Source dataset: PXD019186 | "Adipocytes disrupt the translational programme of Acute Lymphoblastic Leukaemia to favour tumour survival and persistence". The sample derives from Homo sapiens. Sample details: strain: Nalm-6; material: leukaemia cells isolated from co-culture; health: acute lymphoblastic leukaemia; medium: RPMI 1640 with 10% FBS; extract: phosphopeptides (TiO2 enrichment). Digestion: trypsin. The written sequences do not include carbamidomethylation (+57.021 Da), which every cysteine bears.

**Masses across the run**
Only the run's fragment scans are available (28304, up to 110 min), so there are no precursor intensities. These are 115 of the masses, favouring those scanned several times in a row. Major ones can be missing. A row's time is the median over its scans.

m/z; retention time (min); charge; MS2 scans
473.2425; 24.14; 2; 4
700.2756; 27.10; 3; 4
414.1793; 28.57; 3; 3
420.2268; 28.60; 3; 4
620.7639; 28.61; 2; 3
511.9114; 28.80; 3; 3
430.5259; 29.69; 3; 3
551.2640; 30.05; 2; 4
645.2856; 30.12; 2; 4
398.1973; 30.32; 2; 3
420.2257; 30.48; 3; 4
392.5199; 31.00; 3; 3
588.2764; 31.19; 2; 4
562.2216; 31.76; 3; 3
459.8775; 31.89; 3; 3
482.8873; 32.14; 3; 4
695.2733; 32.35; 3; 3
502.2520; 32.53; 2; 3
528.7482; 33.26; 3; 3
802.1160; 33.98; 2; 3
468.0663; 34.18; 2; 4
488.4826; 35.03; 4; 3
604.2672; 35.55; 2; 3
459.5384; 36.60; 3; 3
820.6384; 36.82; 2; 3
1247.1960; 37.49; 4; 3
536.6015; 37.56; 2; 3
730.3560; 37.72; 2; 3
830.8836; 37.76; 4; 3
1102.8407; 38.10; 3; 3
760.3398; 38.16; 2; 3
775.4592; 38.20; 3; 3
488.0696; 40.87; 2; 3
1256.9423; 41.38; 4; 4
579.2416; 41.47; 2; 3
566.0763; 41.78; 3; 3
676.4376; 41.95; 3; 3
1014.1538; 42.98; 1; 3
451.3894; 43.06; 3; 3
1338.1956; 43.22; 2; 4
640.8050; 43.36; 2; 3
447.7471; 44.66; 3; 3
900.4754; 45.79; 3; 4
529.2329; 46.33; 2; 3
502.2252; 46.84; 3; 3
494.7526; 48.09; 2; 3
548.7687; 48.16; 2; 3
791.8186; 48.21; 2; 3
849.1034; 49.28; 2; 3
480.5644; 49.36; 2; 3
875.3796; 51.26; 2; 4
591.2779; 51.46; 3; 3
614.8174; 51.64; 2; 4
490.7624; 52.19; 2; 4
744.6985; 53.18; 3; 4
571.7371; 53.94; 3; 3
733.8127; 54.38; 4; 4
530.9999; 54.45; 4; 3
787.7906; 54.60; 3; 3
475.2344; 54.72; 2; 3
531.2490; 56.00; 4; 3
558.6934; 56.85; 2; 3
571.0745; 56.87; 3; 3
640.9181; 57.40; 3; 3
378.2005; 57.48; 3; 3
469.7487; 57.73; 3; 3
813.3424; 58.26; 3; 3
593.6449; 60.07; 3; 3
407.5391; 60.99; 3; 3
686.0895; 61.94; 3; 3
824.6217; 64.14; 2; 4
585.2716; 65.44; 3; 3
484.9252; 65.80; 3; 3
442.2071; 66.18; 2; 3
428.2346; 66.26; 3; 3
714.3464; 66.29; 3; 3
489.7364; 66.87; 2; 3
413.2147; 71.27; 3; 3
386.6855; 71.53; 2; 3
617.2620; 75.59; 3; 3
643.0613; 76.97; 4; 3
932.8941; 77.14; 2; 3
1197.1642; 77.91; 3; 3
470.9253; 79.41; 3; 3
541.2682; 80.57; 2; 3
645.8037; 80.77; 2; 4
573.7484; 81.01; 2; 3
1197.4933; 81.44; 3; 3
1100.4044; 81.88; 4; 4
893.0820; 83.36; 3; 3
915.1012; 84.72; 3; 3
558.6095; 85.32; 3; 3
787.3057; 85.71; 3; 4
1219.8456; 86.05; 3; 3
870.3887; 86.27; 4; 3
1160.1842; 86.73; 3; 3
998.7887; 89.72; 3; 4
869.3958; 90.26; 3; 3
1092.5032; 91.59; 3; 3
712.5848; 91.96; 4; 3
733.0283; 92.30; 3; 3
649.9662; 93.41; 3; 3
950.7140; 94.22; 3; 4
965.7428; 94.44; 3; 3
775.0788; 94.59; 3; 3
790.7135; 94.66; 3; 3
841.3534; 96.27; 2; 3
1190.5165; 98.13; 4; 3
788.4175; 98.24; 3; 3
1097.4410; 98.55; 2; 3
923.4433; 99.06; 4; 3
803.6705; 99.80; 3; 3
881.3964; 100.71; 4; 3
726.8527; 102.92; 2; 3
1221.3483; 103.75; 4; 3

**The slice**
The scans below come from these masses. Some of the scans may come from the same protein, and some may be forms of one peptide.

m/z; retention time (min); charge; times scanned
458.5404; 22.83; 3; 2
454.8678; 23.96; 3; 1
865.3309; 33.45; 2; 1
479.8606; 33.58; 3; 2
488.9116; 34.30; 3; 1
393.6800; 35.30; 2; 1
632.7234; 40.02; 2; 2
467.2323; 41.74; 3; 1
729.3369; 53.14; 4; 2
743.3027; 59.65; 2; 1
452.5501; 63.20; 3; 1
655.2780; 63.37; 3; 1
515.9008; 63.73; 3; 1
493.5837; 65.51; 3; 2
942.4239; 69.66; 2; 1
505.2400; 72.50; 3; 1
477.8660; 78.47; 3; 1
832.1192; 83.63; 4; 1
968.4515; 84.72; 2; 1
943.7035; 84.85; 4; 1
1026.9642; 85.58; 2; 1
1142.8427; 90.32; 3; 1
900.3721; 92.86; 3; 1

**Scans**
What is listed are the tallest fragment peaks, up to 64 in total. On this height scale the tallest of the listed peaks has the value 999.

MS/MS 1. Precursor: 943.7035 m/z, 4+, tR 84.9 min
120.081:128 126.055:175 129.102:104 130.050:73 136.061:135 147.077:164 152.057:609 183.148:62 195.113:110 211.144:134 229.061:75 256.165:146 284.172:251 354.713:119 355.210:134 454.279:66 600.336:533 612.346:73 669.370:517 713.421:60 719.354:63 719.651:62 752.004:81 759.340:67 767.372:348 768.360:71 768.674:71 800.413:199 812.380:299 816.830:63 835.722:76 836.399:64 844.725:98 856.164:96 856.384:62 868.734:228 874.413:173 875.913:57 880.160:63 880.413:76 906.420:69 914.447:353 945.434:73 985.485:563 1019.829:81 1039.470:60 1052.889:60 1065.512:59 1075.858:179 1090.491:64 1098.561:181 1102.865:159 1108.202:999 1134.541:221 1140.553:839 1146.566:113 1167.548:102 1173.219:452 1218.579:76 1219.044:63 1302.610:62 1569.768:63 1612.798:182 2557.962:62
Peak identities:
1108.202  y30^3
1140.553  y31^3
985.485  y10
669.370  y7
914.447  y9
767.372  y15^2
284.172  y2
800.413  y8
1612.798  y16-H2O
1098.561  y11
256.165  b3
355.210  y3
211.144  internal IP
120.081  F immonium
195.113  internal PP
129.102  y1-H2O
612.346  y6
945.434  y26^3
454.279  y4
183.148  internal IP-CO
Proposed peptide: AAIPPPVYEEQDRPRS(+79.97)PTGPSNSFLANMGGTVAHK 0.65; else AAIPPPVYEEQDRPRSPT(+79.97)GPSNSFLANMGGTVAHK 0.10; else AAIPPPVYEEQDRPRSPTGPS(+79.97)NSFLANMGGTVAHK 0.05
Protein: Splicing factor 45 (RBM17, Q96I25), if the peptide is right

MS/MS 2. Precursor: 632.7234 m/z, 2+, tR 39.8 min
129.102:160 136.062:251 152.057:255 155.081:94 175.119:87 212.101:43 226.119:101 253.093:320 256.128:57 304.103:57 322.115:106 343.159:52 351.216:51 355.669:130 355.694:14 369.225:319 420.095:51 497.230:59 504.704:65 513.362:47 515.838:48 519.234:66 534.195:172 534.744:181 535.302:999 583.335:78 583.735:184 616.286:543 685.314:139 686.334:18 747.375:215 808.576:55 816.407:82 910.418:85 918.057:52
Peak identities:
535.302  y5-H3PO4
253.093  b2
369.225  y3
747.375  y7-H3PO4
583.735  precursor-H3PO4^2
534.195  b5-H3PO4
322.115  b3-H3PO4
175.119  y1
351.216  y3-H2O
420.095  b3
Proposed peptide: HDS(+79.97)PDPS(+79.97)PPR 0.99
Protein: BUD13 homolog (BUD13, Q9BRD0)

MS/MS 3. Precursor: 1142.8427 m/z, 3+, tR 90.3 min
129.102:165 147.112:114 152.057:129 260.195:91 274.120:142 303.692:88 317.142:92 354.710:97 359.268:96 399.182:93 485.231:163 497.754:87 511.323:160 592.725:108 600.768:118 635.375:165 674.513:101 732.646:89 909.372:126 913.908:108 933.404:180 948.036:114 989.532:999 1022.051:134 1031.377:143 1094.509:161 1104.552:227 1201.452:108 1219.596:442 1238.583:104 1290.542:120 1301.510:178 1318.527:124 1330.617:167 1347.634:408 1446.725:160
Peak identities:
989.532  y8
1219.596  y10
1347.634  y11
1104.552  y9
933.404  b8-H3PO4
1301.510  b11-NH3
1330.617  y11-NH3
129.102  y1-H2O
635.375  y5
485.231  b4-H3PO4
1446.725  y12
1031.377  b8
1318.527  b11
147.112  y1
1201.452  b10-H2O
359.268  y3
317.142  b2
260.195  y2
Proposed peptide: RCS(+79.97)VTSMESTVSSGTQTTVQDDPEQFEVIK 0.75; else RCSVTS(+79.97)MESTVSSGTQTTVQDDPEQFEVIK 0.10; else RCSVT(+79.97)SMESTVSSGTQTTVQDDPEQFEVIK 0.05
Protein: Brefeldin A-inhibited guanine nucleotide-exchange protein 2 (ARFGEF2, Q9Y6D5)

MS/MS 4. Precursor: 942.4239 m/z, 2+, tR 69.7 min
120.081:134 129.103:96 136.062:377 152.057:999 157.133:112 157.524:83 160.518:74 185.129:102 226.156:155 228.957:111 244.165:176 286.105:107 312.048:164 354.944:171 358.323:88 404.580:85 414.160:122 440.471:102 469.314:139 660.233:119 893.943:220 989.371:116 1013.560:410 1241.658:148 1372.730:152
Peak identities:
1013.560  y9
244.165  y2
226.156  y2-H2O
1372.730  y12
1241.658  y11
469.314  y4
414.160  b4-H3PO4
660.233  b6-H3PO4
286.105  b3-H3PO4
129.103  y1-H2O
Proposed peptide: S(+79.97)ESQMDITDINTPKPK 0.65; else SES(+79.97)QMDITDINTPKPK 0.35
Protein: Neprilysin (MME, P08473)

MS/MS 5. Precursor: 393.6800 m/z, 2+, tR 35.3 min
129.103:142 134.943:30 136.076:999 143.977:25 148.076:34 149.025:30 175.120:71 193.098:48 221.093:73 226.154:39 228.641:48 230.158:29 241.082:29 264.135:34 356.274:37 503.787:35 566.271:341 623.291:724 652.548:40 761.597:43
Peak identities:
136.076  Y immonium
623.291  y7
566.271  y6
221.093  b2
175.120  y1
193.098  a2
Proposed peptide: YGGGGYGR 0.45
Protein: Serine/arginine-rich splicing factor 2 (SRSF2, Q01130), if the peptide is right

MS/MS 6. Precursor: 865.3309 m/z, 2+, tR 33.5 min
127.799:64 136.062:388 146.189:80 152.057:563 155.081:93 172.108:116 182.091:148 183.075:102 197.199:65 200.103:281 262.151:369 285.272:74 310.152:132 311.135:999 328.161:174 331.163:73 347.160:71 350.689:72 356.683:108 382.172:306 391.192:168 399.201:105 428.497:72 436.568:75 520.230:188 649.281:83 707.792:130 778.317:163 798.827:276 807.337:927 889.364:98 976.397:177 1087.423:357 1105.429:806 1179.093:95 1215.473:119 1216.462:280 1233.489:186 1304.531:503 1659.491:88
Peak identities:
311.135  b3-NH3
1105.429  y9-H3PO4
1304.531  y11-H3PO4
262.151  y2
382.172  b4-NH3
200.103  b2
520.230  y4
1233.489  y10-H3PO4
976.397  y8-H3PO4
328.161  b3
391.192  y3
778.317  y6
182.091  b2-H2O
310.152  b3-H2O
172.108  a2
399.201  b4
183.075  b2-NH3
889.364  y7-H2O
649.281  y5
Proposed peptide: QAQAQES(+79.97)EEEEESR 0.99
Protein: DnaJ homolog subfamily C member 17 (DNAJC17, Q9NVM6)

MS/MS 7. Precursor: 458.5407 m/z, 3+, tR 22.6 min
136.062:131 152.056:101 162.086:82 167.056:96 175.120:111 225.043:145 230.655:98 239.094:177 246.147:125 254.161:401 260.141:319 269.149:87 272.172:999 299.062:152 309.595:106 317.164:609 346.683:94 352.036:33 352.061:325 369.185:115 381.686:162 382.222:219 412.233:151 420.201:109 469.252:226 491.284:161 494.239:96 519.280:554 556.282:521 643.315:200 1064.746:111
Peak identities:
272.172  y2
317.164  b5^2
519.280  b4
556.282  y6-H3PO4
254.161  b2
260.141  b4^2
469.252  y5-H3PO4
382.222  b3
643.315  y7-H3PO4
491.284  a4
412.233  y4-H3PO4
175.120  y1
Proposed peptide: RPQHNSSGAS(+79.97)PR 0.99
Protein: BUD13 homolog (BUD13, Q9BRD0)

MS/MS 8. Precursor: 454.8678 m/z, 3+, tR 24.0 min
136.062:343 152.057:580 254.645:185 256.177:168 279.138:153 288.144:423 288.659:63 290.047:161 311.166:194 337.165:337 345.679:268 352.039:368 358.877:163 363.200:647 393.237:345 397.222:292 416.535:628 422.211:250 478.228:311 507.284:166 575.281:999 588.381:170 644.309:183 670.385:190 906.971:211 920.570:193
Peak identities:
575.281  y5
363.200  y3
288.144  y5^2
393.237  b3
478.228  y4
345.679  b6-H3PO4^2
422.211  precursor-H3PO4^3
311.166  b5^2
644.309  y6-H3PO4
256.177  b2
507.284  b4
279.138  y5-H2O^2
Proposed peptide: RVHNNS(+79.97)PDTSR 0.99
Protein: BUD13 homolog (BUD13, Q9BRD0)

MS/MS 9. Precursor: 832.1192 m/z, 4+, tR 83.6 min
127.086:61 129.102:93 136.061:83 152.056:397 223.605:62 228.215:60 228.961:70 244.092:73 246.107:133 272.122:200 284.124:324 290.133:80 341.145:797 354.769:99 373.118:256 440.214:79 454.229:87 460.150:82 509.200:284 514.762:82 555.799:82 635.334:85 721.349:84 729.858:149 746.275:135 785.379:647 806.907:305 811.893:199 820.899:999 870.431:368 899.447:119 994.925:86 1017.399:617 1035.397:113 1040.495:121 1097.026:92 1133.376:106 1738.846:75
Peak identities:
820.899  b15^2
341.145  internal GPAD
785.379  b14^2
870.431  b16^2
284.124  internal PAD
373.118  internal PCD
811.893  b15-H2O^2
246.107  internal STG
1040.495  b20^2
1035.397  y10-H3PO4
1133.376  y10
1097.026  b21^2
635.334  b5
721.349  b13^2
555.799  b10^2
460.150  internal PCDS
290.133  y3-H3PO4
Proposed peptide: KYTELPHGAISEDQAVGPADIPCDSTGQTST(+79.97) 0.65; else KYTELPHGAISEDQAVGPADIPCDSTGQTS(+79.97)T 0.10; else KYTELPHGAISEDQAVGPADIPCDSTGQT(+79.97)ST 0.05
Protein: dCTP pyrophosphatase 1 (DCTPP1, Q9H773), if the peptide is right

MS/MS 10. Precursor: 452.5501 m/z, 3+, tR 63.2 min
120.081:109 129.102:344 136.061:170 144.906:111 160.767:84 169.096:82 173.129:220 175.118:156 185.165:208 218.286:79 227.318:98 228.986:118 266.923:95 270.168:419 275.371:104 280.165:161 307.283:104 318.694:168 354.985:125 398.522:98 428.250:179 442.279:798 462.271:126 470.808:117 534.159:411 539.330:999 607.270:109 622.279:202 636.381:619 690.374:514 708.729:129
Peak identities:
539.330  y5
442.279  y4
636.381  y6
270.168  y5^2
534.159  b5-H2O
622.279  b7-H3PO4
318.694  y6^2
175.118  y1
462.271  internal PPPGL
169.096  internal PA
Proposed peptide: AES(+79.97)PSPAPPPGLR 0.45; else AESPS(+79.97)PAPPPGLR 0.40
Protein: Spindlin interactor and repressor of chromatin-binding protein (SPINDOC, Q9BUA3)

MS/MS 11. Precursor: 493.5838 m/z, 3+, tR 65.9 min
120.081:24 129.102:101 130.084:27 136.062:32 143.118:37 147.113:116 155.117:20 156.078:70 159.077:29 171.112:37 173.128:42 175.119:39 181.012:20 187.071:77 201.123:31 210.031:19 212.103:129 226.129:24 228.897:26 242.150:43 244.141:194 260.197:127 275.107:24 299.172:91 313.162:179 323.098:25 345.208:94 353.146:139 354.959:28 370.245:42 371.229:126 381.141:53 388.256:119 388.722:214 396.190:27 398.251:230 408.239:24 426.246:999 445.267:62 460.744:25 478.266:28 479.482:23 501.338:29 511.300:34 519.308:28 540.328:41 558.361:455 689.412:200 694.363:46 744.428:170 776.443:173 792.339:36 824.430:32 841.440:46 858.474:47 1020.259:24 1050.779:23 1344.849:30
Peak identities:
426.246  b4-H3PO4
558.361  y5
244.141  b2
313.162  b3-H3PO4
744.428  y7
212.103  internal PN
260.197  y2
371.229  y3-NH3
388.256  y3
147.113  y1
129.102  y1-H2O
299.172  internal GLQ
187.071  internal GE
858.474  y8
841.440  y8-NH3
694.363  b7-H3PO4
242.150  internal LQ
370.245  y3-H2O
171.112  internal GL
143.118  internal GL-CO
792.339  b7
159.077  internal GE-CO
501.338  y4
478.266  y9^2
130.084  y1-NH3
226.129  b2-H2O
Proposed peptide: RSS(+79.97)LPNGEGLQLK 0.80; else RS(+79.97)SLPNGEGLQLK 0.15
Protein: Protein phosphatase 1H (PPM1H, Q9ULR3)

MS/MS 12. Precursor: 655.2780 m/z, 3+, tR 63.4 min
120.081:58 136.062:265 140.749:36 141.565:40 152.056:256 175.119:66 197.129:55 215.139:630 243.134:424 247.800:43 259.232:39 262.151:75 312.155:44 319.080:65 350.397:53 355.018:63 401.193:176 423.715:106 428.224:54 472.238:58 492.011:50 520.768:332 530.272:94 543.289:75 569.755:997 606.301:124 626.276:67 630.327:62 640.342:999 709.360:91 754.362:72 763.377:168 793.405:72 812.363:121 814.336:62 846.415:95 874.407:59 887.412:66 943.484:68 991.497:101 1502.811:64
Peak identities:
640.342  y6
569.755  y10^2
215.139  a2
243.134  b2
520.768  y10-H3PO4^2
812.363  y15-H3PO4^2
423.715  y8-H3PO4^2
846.415  y8-H3PO4
709.360  y7-H3PO4
262.151  y2
543.289  y5
175.119  y1
472.238  y9-H3PO4^2
428.224  y4-H2O
312.155  b3-H2O
Proposed peptide: LESSDLT(+79.97)PPHS(+79.97)PPPSSR 0.65; else LES(+79.97)SDLTPPHS(+79.97)PPPSSR 0.20; else LESS(+79.97)DLTPPHS(+79.97)PPPSSR 0.10
Protein: Pleckstrin homology domain-containing family G member 2 (PLEKHG2, Q9H7P9)

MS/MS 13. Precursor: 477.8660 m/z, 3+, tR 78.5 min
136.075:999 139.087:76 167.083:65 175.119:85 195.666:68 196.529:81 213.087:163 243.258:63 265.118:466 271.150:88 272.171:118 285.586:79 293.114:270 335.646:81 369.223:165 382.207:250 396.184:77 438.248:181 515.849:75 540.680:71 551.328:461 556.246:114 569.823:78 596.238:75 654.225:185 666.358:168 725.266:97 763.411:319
Peak identities:
136.075  Y immonium
265.118  a2
551.328  y5-H3PO4
763.411  y7-H3PO4
293.114  b2
382.207  y7-H3PO4^2
438.248  y4-H3PO4
666.358  y6-H3PO4
369.223  y3
213.087  internal DP
272.171  y2
175.119  y1
Proposed peptide: YEYDPDIS(+79.97)PPR 0.95
Protein: BUD13 homolog (BUD13, Q9BRD0)

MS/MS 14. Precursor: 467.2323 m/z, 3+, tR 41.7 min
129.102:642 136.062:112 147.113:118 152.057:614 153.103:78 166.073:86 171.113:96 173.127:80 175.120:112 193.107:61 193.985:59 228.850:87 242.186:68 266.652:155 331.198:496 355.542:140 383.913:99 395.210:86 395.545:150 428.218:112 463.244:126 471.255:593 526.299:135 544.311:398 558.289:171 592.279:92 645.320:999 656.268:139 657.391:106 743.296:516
Peak identities:
645.320  y7-H3PO4
129.102  y1-H2O
471.255  y5-H3PO4
743.296  y7
331.198  y3
544.311  b5
558.289  y6-H3PO4
656.268  y6
526.299  b5-H2O
147.113  y1
657.391  b6
242.186  b2
Proposed peptide: KIQSSLSSAS(+79.97)PSK 0.98
Protein: ORC ubiquitin ligase 1 (OBI1, Q5W0B1)

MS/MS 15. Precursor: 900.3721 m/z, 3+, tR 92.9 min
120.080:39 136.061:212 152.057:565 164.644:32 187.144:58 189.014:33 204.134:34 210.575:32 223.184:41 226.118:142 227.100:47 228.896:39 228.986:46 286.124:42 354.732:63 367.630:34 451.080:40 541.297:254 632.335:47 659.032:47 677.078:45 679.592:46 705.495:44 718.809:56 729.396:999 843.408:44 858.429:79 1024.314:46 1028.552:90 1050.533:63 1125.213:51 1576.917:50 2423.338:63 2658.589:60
Peak identities:
729.396  y7
1028.552  y10
858.429  y8
632.335  y6
286.124  internal PMG
204.134  y2
Proposed peptide: EESPQCSENQSS(+79.97)PMGLEPPMSLGK 0.25; else EES(+79.97)PQCSENQSSPMGLEPPMSLGK 0.20; else EESPQCSENQS(+79.97)SPMGLEPPMSLGK 0.05
Protein: Isoform 3 of Ligand-dependent corepressor (LCOR, Q96JN0-3), if the peptide is right

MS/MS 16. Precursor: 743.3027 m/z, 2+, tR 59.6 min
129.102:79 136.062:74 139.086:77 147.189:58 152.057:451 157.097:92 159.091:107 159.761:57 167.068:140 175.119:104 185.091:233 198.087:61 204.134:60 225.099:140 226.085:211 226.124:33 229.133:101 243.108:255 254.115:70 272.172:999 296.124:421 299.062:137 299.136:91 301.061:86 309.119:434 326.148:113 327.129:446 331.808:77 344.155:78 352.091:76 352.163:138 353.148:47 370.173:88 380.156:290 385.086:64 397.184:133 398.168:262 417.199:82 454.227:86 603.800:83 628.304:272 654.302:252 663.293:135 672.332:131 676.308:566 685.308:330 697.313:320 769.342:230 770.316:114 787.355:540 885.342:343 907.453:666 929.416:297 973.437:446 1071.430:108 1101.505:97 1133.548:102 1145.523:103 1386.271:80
Peak identities:
272.172  y2
787.355  y7-H3PO4
327.129  b3-NH3
973.437  y8-H3PO4
885.342  y7
398.168  b4-NH3
243.108  b2
226.085  b2-NH3
225.099  b2-H2O
397.184  b4-H2O
672.332  y6-H3PO4
770.316  y6
326.148  b3-H2O
1071.430  y8
159.091  W immonium
175.119  y1
1145.523  y10-H3PO4
344.155  b3
Proposed peptide: QNTAWDTETS(+79.97)PR 0.85; else QNTAWDTET(+79.97)SPR 0.05; else QNTAWDT(+79.97)ETSPR 0.05
Protein: Trinucleotide repeat-containing gene 6A protein (TNRC6A, Q8NDV7)

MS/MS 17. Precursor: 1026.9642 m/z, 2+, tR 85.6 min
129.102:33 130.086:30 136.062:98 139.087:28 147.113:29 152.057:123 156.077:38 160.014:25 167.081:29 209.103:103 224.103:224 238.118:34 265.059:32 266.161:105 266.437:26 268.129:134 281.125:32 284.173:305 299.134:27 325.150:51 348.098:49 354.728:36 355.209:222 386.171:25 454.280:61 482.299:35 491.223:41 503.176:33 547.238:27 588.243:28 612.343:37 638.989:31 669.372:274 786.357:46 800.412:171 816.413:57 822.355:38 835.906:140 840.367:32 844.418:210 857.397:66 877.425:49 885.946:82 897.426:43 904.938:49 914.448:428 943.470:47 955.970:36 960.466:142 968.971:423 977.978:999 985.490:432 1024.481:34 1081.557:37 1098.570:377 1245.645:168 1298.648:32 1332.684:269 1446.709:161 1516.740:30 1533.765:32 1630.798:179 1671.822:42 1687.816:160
Peak identities:
977.978  precursor-H3PO4^2
985.490  y10
914.448  y9
1098.570  y11
284.173  y2
669.372  y7
1332.684  y13
355.209  y3
844.418  y17^2
1630.798  y16
800.412  y8
1245.645  y12
1446.709  y14
1687.816  y17
835.906  y17-NH3^2
268.129  b3-H3PO4
266.161  y2-H2O
209.103  internal AH
885.946  y18-H2O^2
454.280  y4
325.150  b4-H3PO4
348.098  b3-H2O
904.938  b19-H3PO4^2
943.470  y19^2
897.426  y9-NH3
1081.557  y11-NH3
612.343  y6
129.102  y1-H2O
281.125  internal PSN-H2O
1533.765  y15
265.059  b2
1516.740  y15-NH3
130.086  y1-NH3
167.081  b2-H3PO4
147.113  y1
299.134  internal PSN
Proposed peptide: S(+79.97)PTGPSNSFLANMGGTVAHK 0.98
Protein: Splicing factor 45 (RBM17, Q96I25)

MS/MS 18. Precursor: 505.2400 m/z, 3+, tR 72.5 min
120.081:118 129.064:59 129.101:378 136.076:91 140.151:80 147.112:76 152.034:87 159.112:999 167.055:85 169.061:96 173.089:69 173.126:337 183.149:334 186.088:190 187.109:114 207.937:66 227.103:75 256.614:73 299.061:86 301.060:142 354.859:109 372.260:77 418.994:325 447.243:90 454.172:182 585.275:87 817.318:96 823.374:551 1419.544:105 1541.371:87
Peak identities: no ion series assigned
Proposed peptide: unknown

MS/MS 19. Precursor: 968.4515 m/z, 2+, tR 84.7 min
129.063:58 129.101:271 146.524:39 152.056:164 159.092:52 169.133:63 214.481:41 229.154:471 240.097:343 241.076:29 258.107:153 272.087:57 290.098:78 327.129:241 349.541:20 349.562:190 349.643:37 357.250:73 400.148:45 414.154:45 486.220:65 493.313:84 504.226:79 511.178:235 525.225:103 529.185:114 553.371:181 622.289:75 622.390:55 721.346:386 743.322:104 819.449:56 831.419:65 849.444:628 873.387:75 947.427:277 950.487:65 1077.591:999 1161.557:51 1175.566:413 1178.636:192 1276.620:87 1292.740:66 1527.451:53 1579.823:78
Peak identities:
1077.591  y11-H3PO4
229.154  y2
1175.566  y11
240.097  b2-H2O
327.129  b3-H2O
1178.636  y12-H3PO4
553.371  y5
258.107  b2
529.185  b5-H2O
743.322  b7-H2O
1276.620  y12
290.098  internal SSD
357.250  y3
272.087  internal SSD-H2O
819.449  y7
622.390  y6-H3PO4
414.154  b4-H2O
Proposed peptide: EQSSDLTPSGDVS(+79.97)PVKPL 0.90
Protein: Microprocessor complex subunit DGCR8 (DGCR8, Q8WYQ5)

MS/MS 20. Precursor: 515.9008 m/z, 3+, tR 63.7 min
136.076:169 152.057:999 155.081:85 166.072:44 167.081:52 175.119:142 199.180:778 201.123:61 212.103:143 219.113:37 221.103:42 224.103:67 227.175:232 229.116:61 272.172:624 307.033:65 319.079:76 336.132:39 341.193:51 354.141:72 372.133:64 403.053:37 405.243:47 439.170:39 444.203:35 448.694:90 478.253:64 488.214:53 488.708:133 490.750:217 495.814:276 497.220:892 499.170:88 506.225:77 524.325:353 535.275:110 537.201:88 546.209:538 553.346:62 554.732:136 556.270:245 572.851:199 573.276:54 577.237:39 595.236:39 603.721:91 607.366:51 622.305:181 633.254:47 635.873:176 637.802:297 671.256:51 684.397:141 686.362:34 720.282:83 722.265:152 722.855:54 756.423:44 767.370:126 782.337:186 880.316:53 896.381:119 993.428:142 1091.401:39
Peak identities:
497.220  y9-H3PO4^2
199.180  a2
272.172  y2
546.209  y9^2
227.175  b2
782.337  y7-H3PO4
622.305  y6-H3PO4
212.103  internal PN
175.119  y1
993.428  y9-H3PO4
554.732  y10-H3PO4^2
896.381  y8-H3PO4
535.275  y5-H3PO4
603.721  y10^2
448.694  y8-H3PO4^2
537.201  y9-H2O^2
720.282  y6
372.133  internal PNC
478.253  y4-H3PO4
201.123  internal ID-CO
229.116  internal ID
880.316  y7
341.193  y3-H3PO4
633.254  y5
1091.401  y9
439.170  y3
Proposed peptide: LLIDPNCSGHS(+79.97)PR 0.99
Protein: Microprocessor complex subunit DGCR8 (DGCR8, Q8WYQ5)

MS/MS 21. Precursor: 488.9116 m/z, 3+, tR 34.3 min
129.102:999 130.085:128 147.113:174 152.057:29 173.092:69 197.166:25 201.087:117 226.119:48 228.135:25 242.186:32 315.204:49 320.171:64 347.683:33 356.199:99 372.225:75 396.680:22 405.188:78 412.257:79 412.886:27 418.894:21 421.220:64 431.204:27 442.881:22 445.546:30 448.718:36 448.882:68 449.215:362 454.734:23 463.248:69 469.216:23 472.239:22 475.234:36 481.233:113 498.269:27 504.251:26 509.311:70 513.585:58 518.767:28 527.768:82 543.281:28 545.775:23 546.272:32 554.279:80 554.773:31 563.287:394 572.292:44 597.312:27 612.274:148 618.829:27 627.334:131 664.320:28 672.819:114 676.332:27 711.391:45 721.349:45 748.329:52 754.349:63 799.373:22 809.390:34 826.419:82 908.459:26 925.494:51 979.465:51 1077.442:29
Peak identities:
129.102  y1-H2O
563.287  y10-H3PO4^2
147.113  y1
612.274  y10^2
627.334  y11-H3PO4^2
130.085  y1-NH3
356.199  y6-H3PO4^2
826.419  y7-H3PO4
527.768  y9-H3PO4^2
405.188  y6^2
372.225  y3
463.248  y8-H3PO4^2
320.171  b6-NH3^2
925.494  y8-H3PO4
711.391  y6-H3PO4
242.186  b2
498.269  b9-H3PO4^2
396.680  y6-NH3^2
Proposed peptide: LKAEVDNRS(+79.97)PQK 0.99
Protein: ORC ubiquitin ligase 1 (OBI1, Q5W0B1)

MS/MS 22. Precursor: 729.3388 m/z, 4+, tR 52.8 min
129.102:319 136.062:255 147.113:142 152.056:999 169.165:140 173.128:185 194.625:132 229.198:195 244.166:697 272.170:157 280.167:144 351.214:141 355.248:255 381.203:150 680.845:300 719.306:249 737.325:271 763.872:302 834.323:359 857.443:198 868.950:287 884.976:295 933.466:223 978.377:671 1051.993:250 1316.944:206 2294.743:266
Peak identities:
244.166  y2
978.377  y9
834.323  y7
129.102  y1-H2O
763.872  b13^2
868.950  b15^2
1051.993  y20-H3PO4^2
719.306  y6
933.466  b16^2
173.128  a2
147.113  y1
351.214  internal PPR
Proposed peptide: VTQQEKT(+79.97)PPPRPSPLEAGSDGCEEPK 0.50; else VTQQEKTPPPRPS(+79.97)PLEAGSDGCEEPK 0.40
Protein: Spindlin interactor and repressor of chromatin-binding protein (SPINDOC, Q9BUA3)

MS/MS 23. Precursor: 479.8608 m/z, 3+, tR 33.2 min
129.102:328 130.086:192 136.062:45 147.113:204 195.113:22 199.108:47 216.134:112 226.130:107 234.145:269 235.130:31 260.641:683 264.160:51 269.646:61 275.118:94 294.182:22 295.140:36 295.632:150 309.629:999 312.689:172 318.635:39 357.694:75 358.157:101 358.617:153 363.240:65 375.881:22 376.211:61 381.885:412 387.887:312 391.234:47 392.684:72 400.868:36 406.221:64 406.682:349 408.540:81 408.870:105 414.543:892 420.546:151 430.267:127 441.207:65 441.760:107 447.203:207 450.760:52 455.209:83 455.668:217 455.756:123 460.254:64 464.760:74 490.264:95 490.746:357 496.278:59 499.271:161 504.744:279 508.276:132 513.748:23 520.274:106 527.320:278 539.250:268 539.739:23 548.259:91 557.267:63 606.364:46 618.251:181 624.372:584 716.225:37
Peak identities:
624.372  y6
129.102  y1-H2O
527.320  y5
234.145  y2
455.668  b7-H3PO4^2
447.203  precursor-H3PO4^3
147.113  y1
130.086  y1-NH3
312.689  y6^2
358.617  b5-H3PO4^2
430.267  y4
216.134  y2-H2O
226.130  b2-H3PO4
275.118  b4-H3PO4^2
264.160  y5^2
391.234  internal PPPV
606.364  y6-H2O
716.225  b5-H3PO4
294.182  internal PPV
Proposed peptide: S(+79.97)RS(+79.97)RS(+79.97)PPPVSK 0.95
Protein: Serine/arginine-rich splicing factor 2 (SRSF2, Q01130)

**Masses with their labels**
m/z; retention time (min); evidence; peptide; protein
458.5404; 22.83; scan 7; RPQHNSSGAS(+79.97)PR; BUD13
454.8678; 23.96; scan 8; RVHNNS(+79.97)PDTSR; BUD13
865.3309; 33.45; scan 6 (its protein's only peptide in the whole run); QAQAQES(+79.97)EEEEESR; DNAJC17 (rests on one peptide)
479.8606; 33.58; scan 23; S(+79.97)RS(+79.97)RS(+79.97)PPPVSK; SRSF2
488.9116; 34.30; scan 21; LKAEVDNRS(+79.97)PQK; OBI1
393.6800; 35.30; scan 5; YGGGGYGR (only a guess); SRSF2, if the peptide is right
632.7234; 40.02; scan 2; HDS(+79.97)PDPS(+79.97)PPR; BUD13
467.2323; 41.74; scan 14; KIQSSLSSAS(+79.97)PSK; OBI1
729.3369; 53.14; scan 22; VTQQEKT(+79.97)PPPRPSPLEAGSDGCEEPK (site uncertain); SPINDOC
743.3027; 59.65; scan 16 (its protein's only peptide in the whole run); QNTAWDTETS(+79.97)PR (site uncertain); TNRC6A (rests on one peptide)
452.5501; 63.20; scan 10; AES(+79.97)PSPAPPPGLR (site uncertain); SPINDOC
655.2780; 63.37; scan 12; LESSDLT(+79.97)PPHS(+79.97)PPPSSR (site uncertain); PLEKHG2
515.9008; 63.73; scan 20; LLIDPNCSGHS(+79.97)PR; DGCR8
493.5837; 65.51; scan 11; RSS(+79.97)LPNGEGLQLK (site uncertain); PPM1H
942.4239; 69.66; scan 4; S(+79.97)ESQMDITDINTPKPK (site uncertain); MME
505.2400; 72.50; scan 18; no label; -
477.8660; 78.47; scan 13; YEYDPDIS(+79.97)PPR; BUD13
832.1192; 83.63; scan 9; KYTELPHGAISEDQAVGPADIPCDSTGQTST(+79.97) (uncertain); DCTPP1, if the peptide is right
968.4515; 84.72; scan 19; EQSSDLTPSGDVS(+79.97)PVKPL; DGCR8
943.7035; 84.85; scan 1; AAIPPPVYEEQDRPRS(+79.97)PTGPSNSFLANMGGTVAHK (uncertain); RBM17, if the peptide is right
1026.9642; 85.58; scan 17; S(+79.97)PTGPSNSFLANMGGTVAHK; RBM17
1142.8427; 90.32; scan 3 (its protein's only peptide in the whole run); RCS(+79.97)VTSMESTVSSGTQTTVQDDPEQFEVIK (site uncertain); ARFGEF2 (rests on one peptide)
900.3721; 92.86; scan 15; EESPQCSENQSS(+79.97)PMGLEPPMSLGK (only a guess); LCOR, if the peptide is right

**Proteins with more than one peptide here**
- Scans 2, 7, 8 and 13: 4 peptides of BUD13 homolog (BUD13, Q9BRD0). These scans cover residues 195-216, 243-253 and 318-328 of its 619 residues.
- Scans 10 and 22: 2 peptides of Spindlin interactor and repressor of chromatin-binding protein (SPINDOC, Q9BUA3). These scans cover residues 43-68 and 306-318 of its 381 residues.
- Scans 14 and 21: 2 peptides of ORC ubiquitin ligase 1 (OBI1, Q5W0B1). These scans cover residues 202-213 and 710-722 of its 726 residues.
- Scans 19 and 20: 2 peptides of Microprocessor complex subunit DGCR8 (DGCR8, Q8WYQ5). These scans cover residues 85-97 and 365-382 of its 773 residues.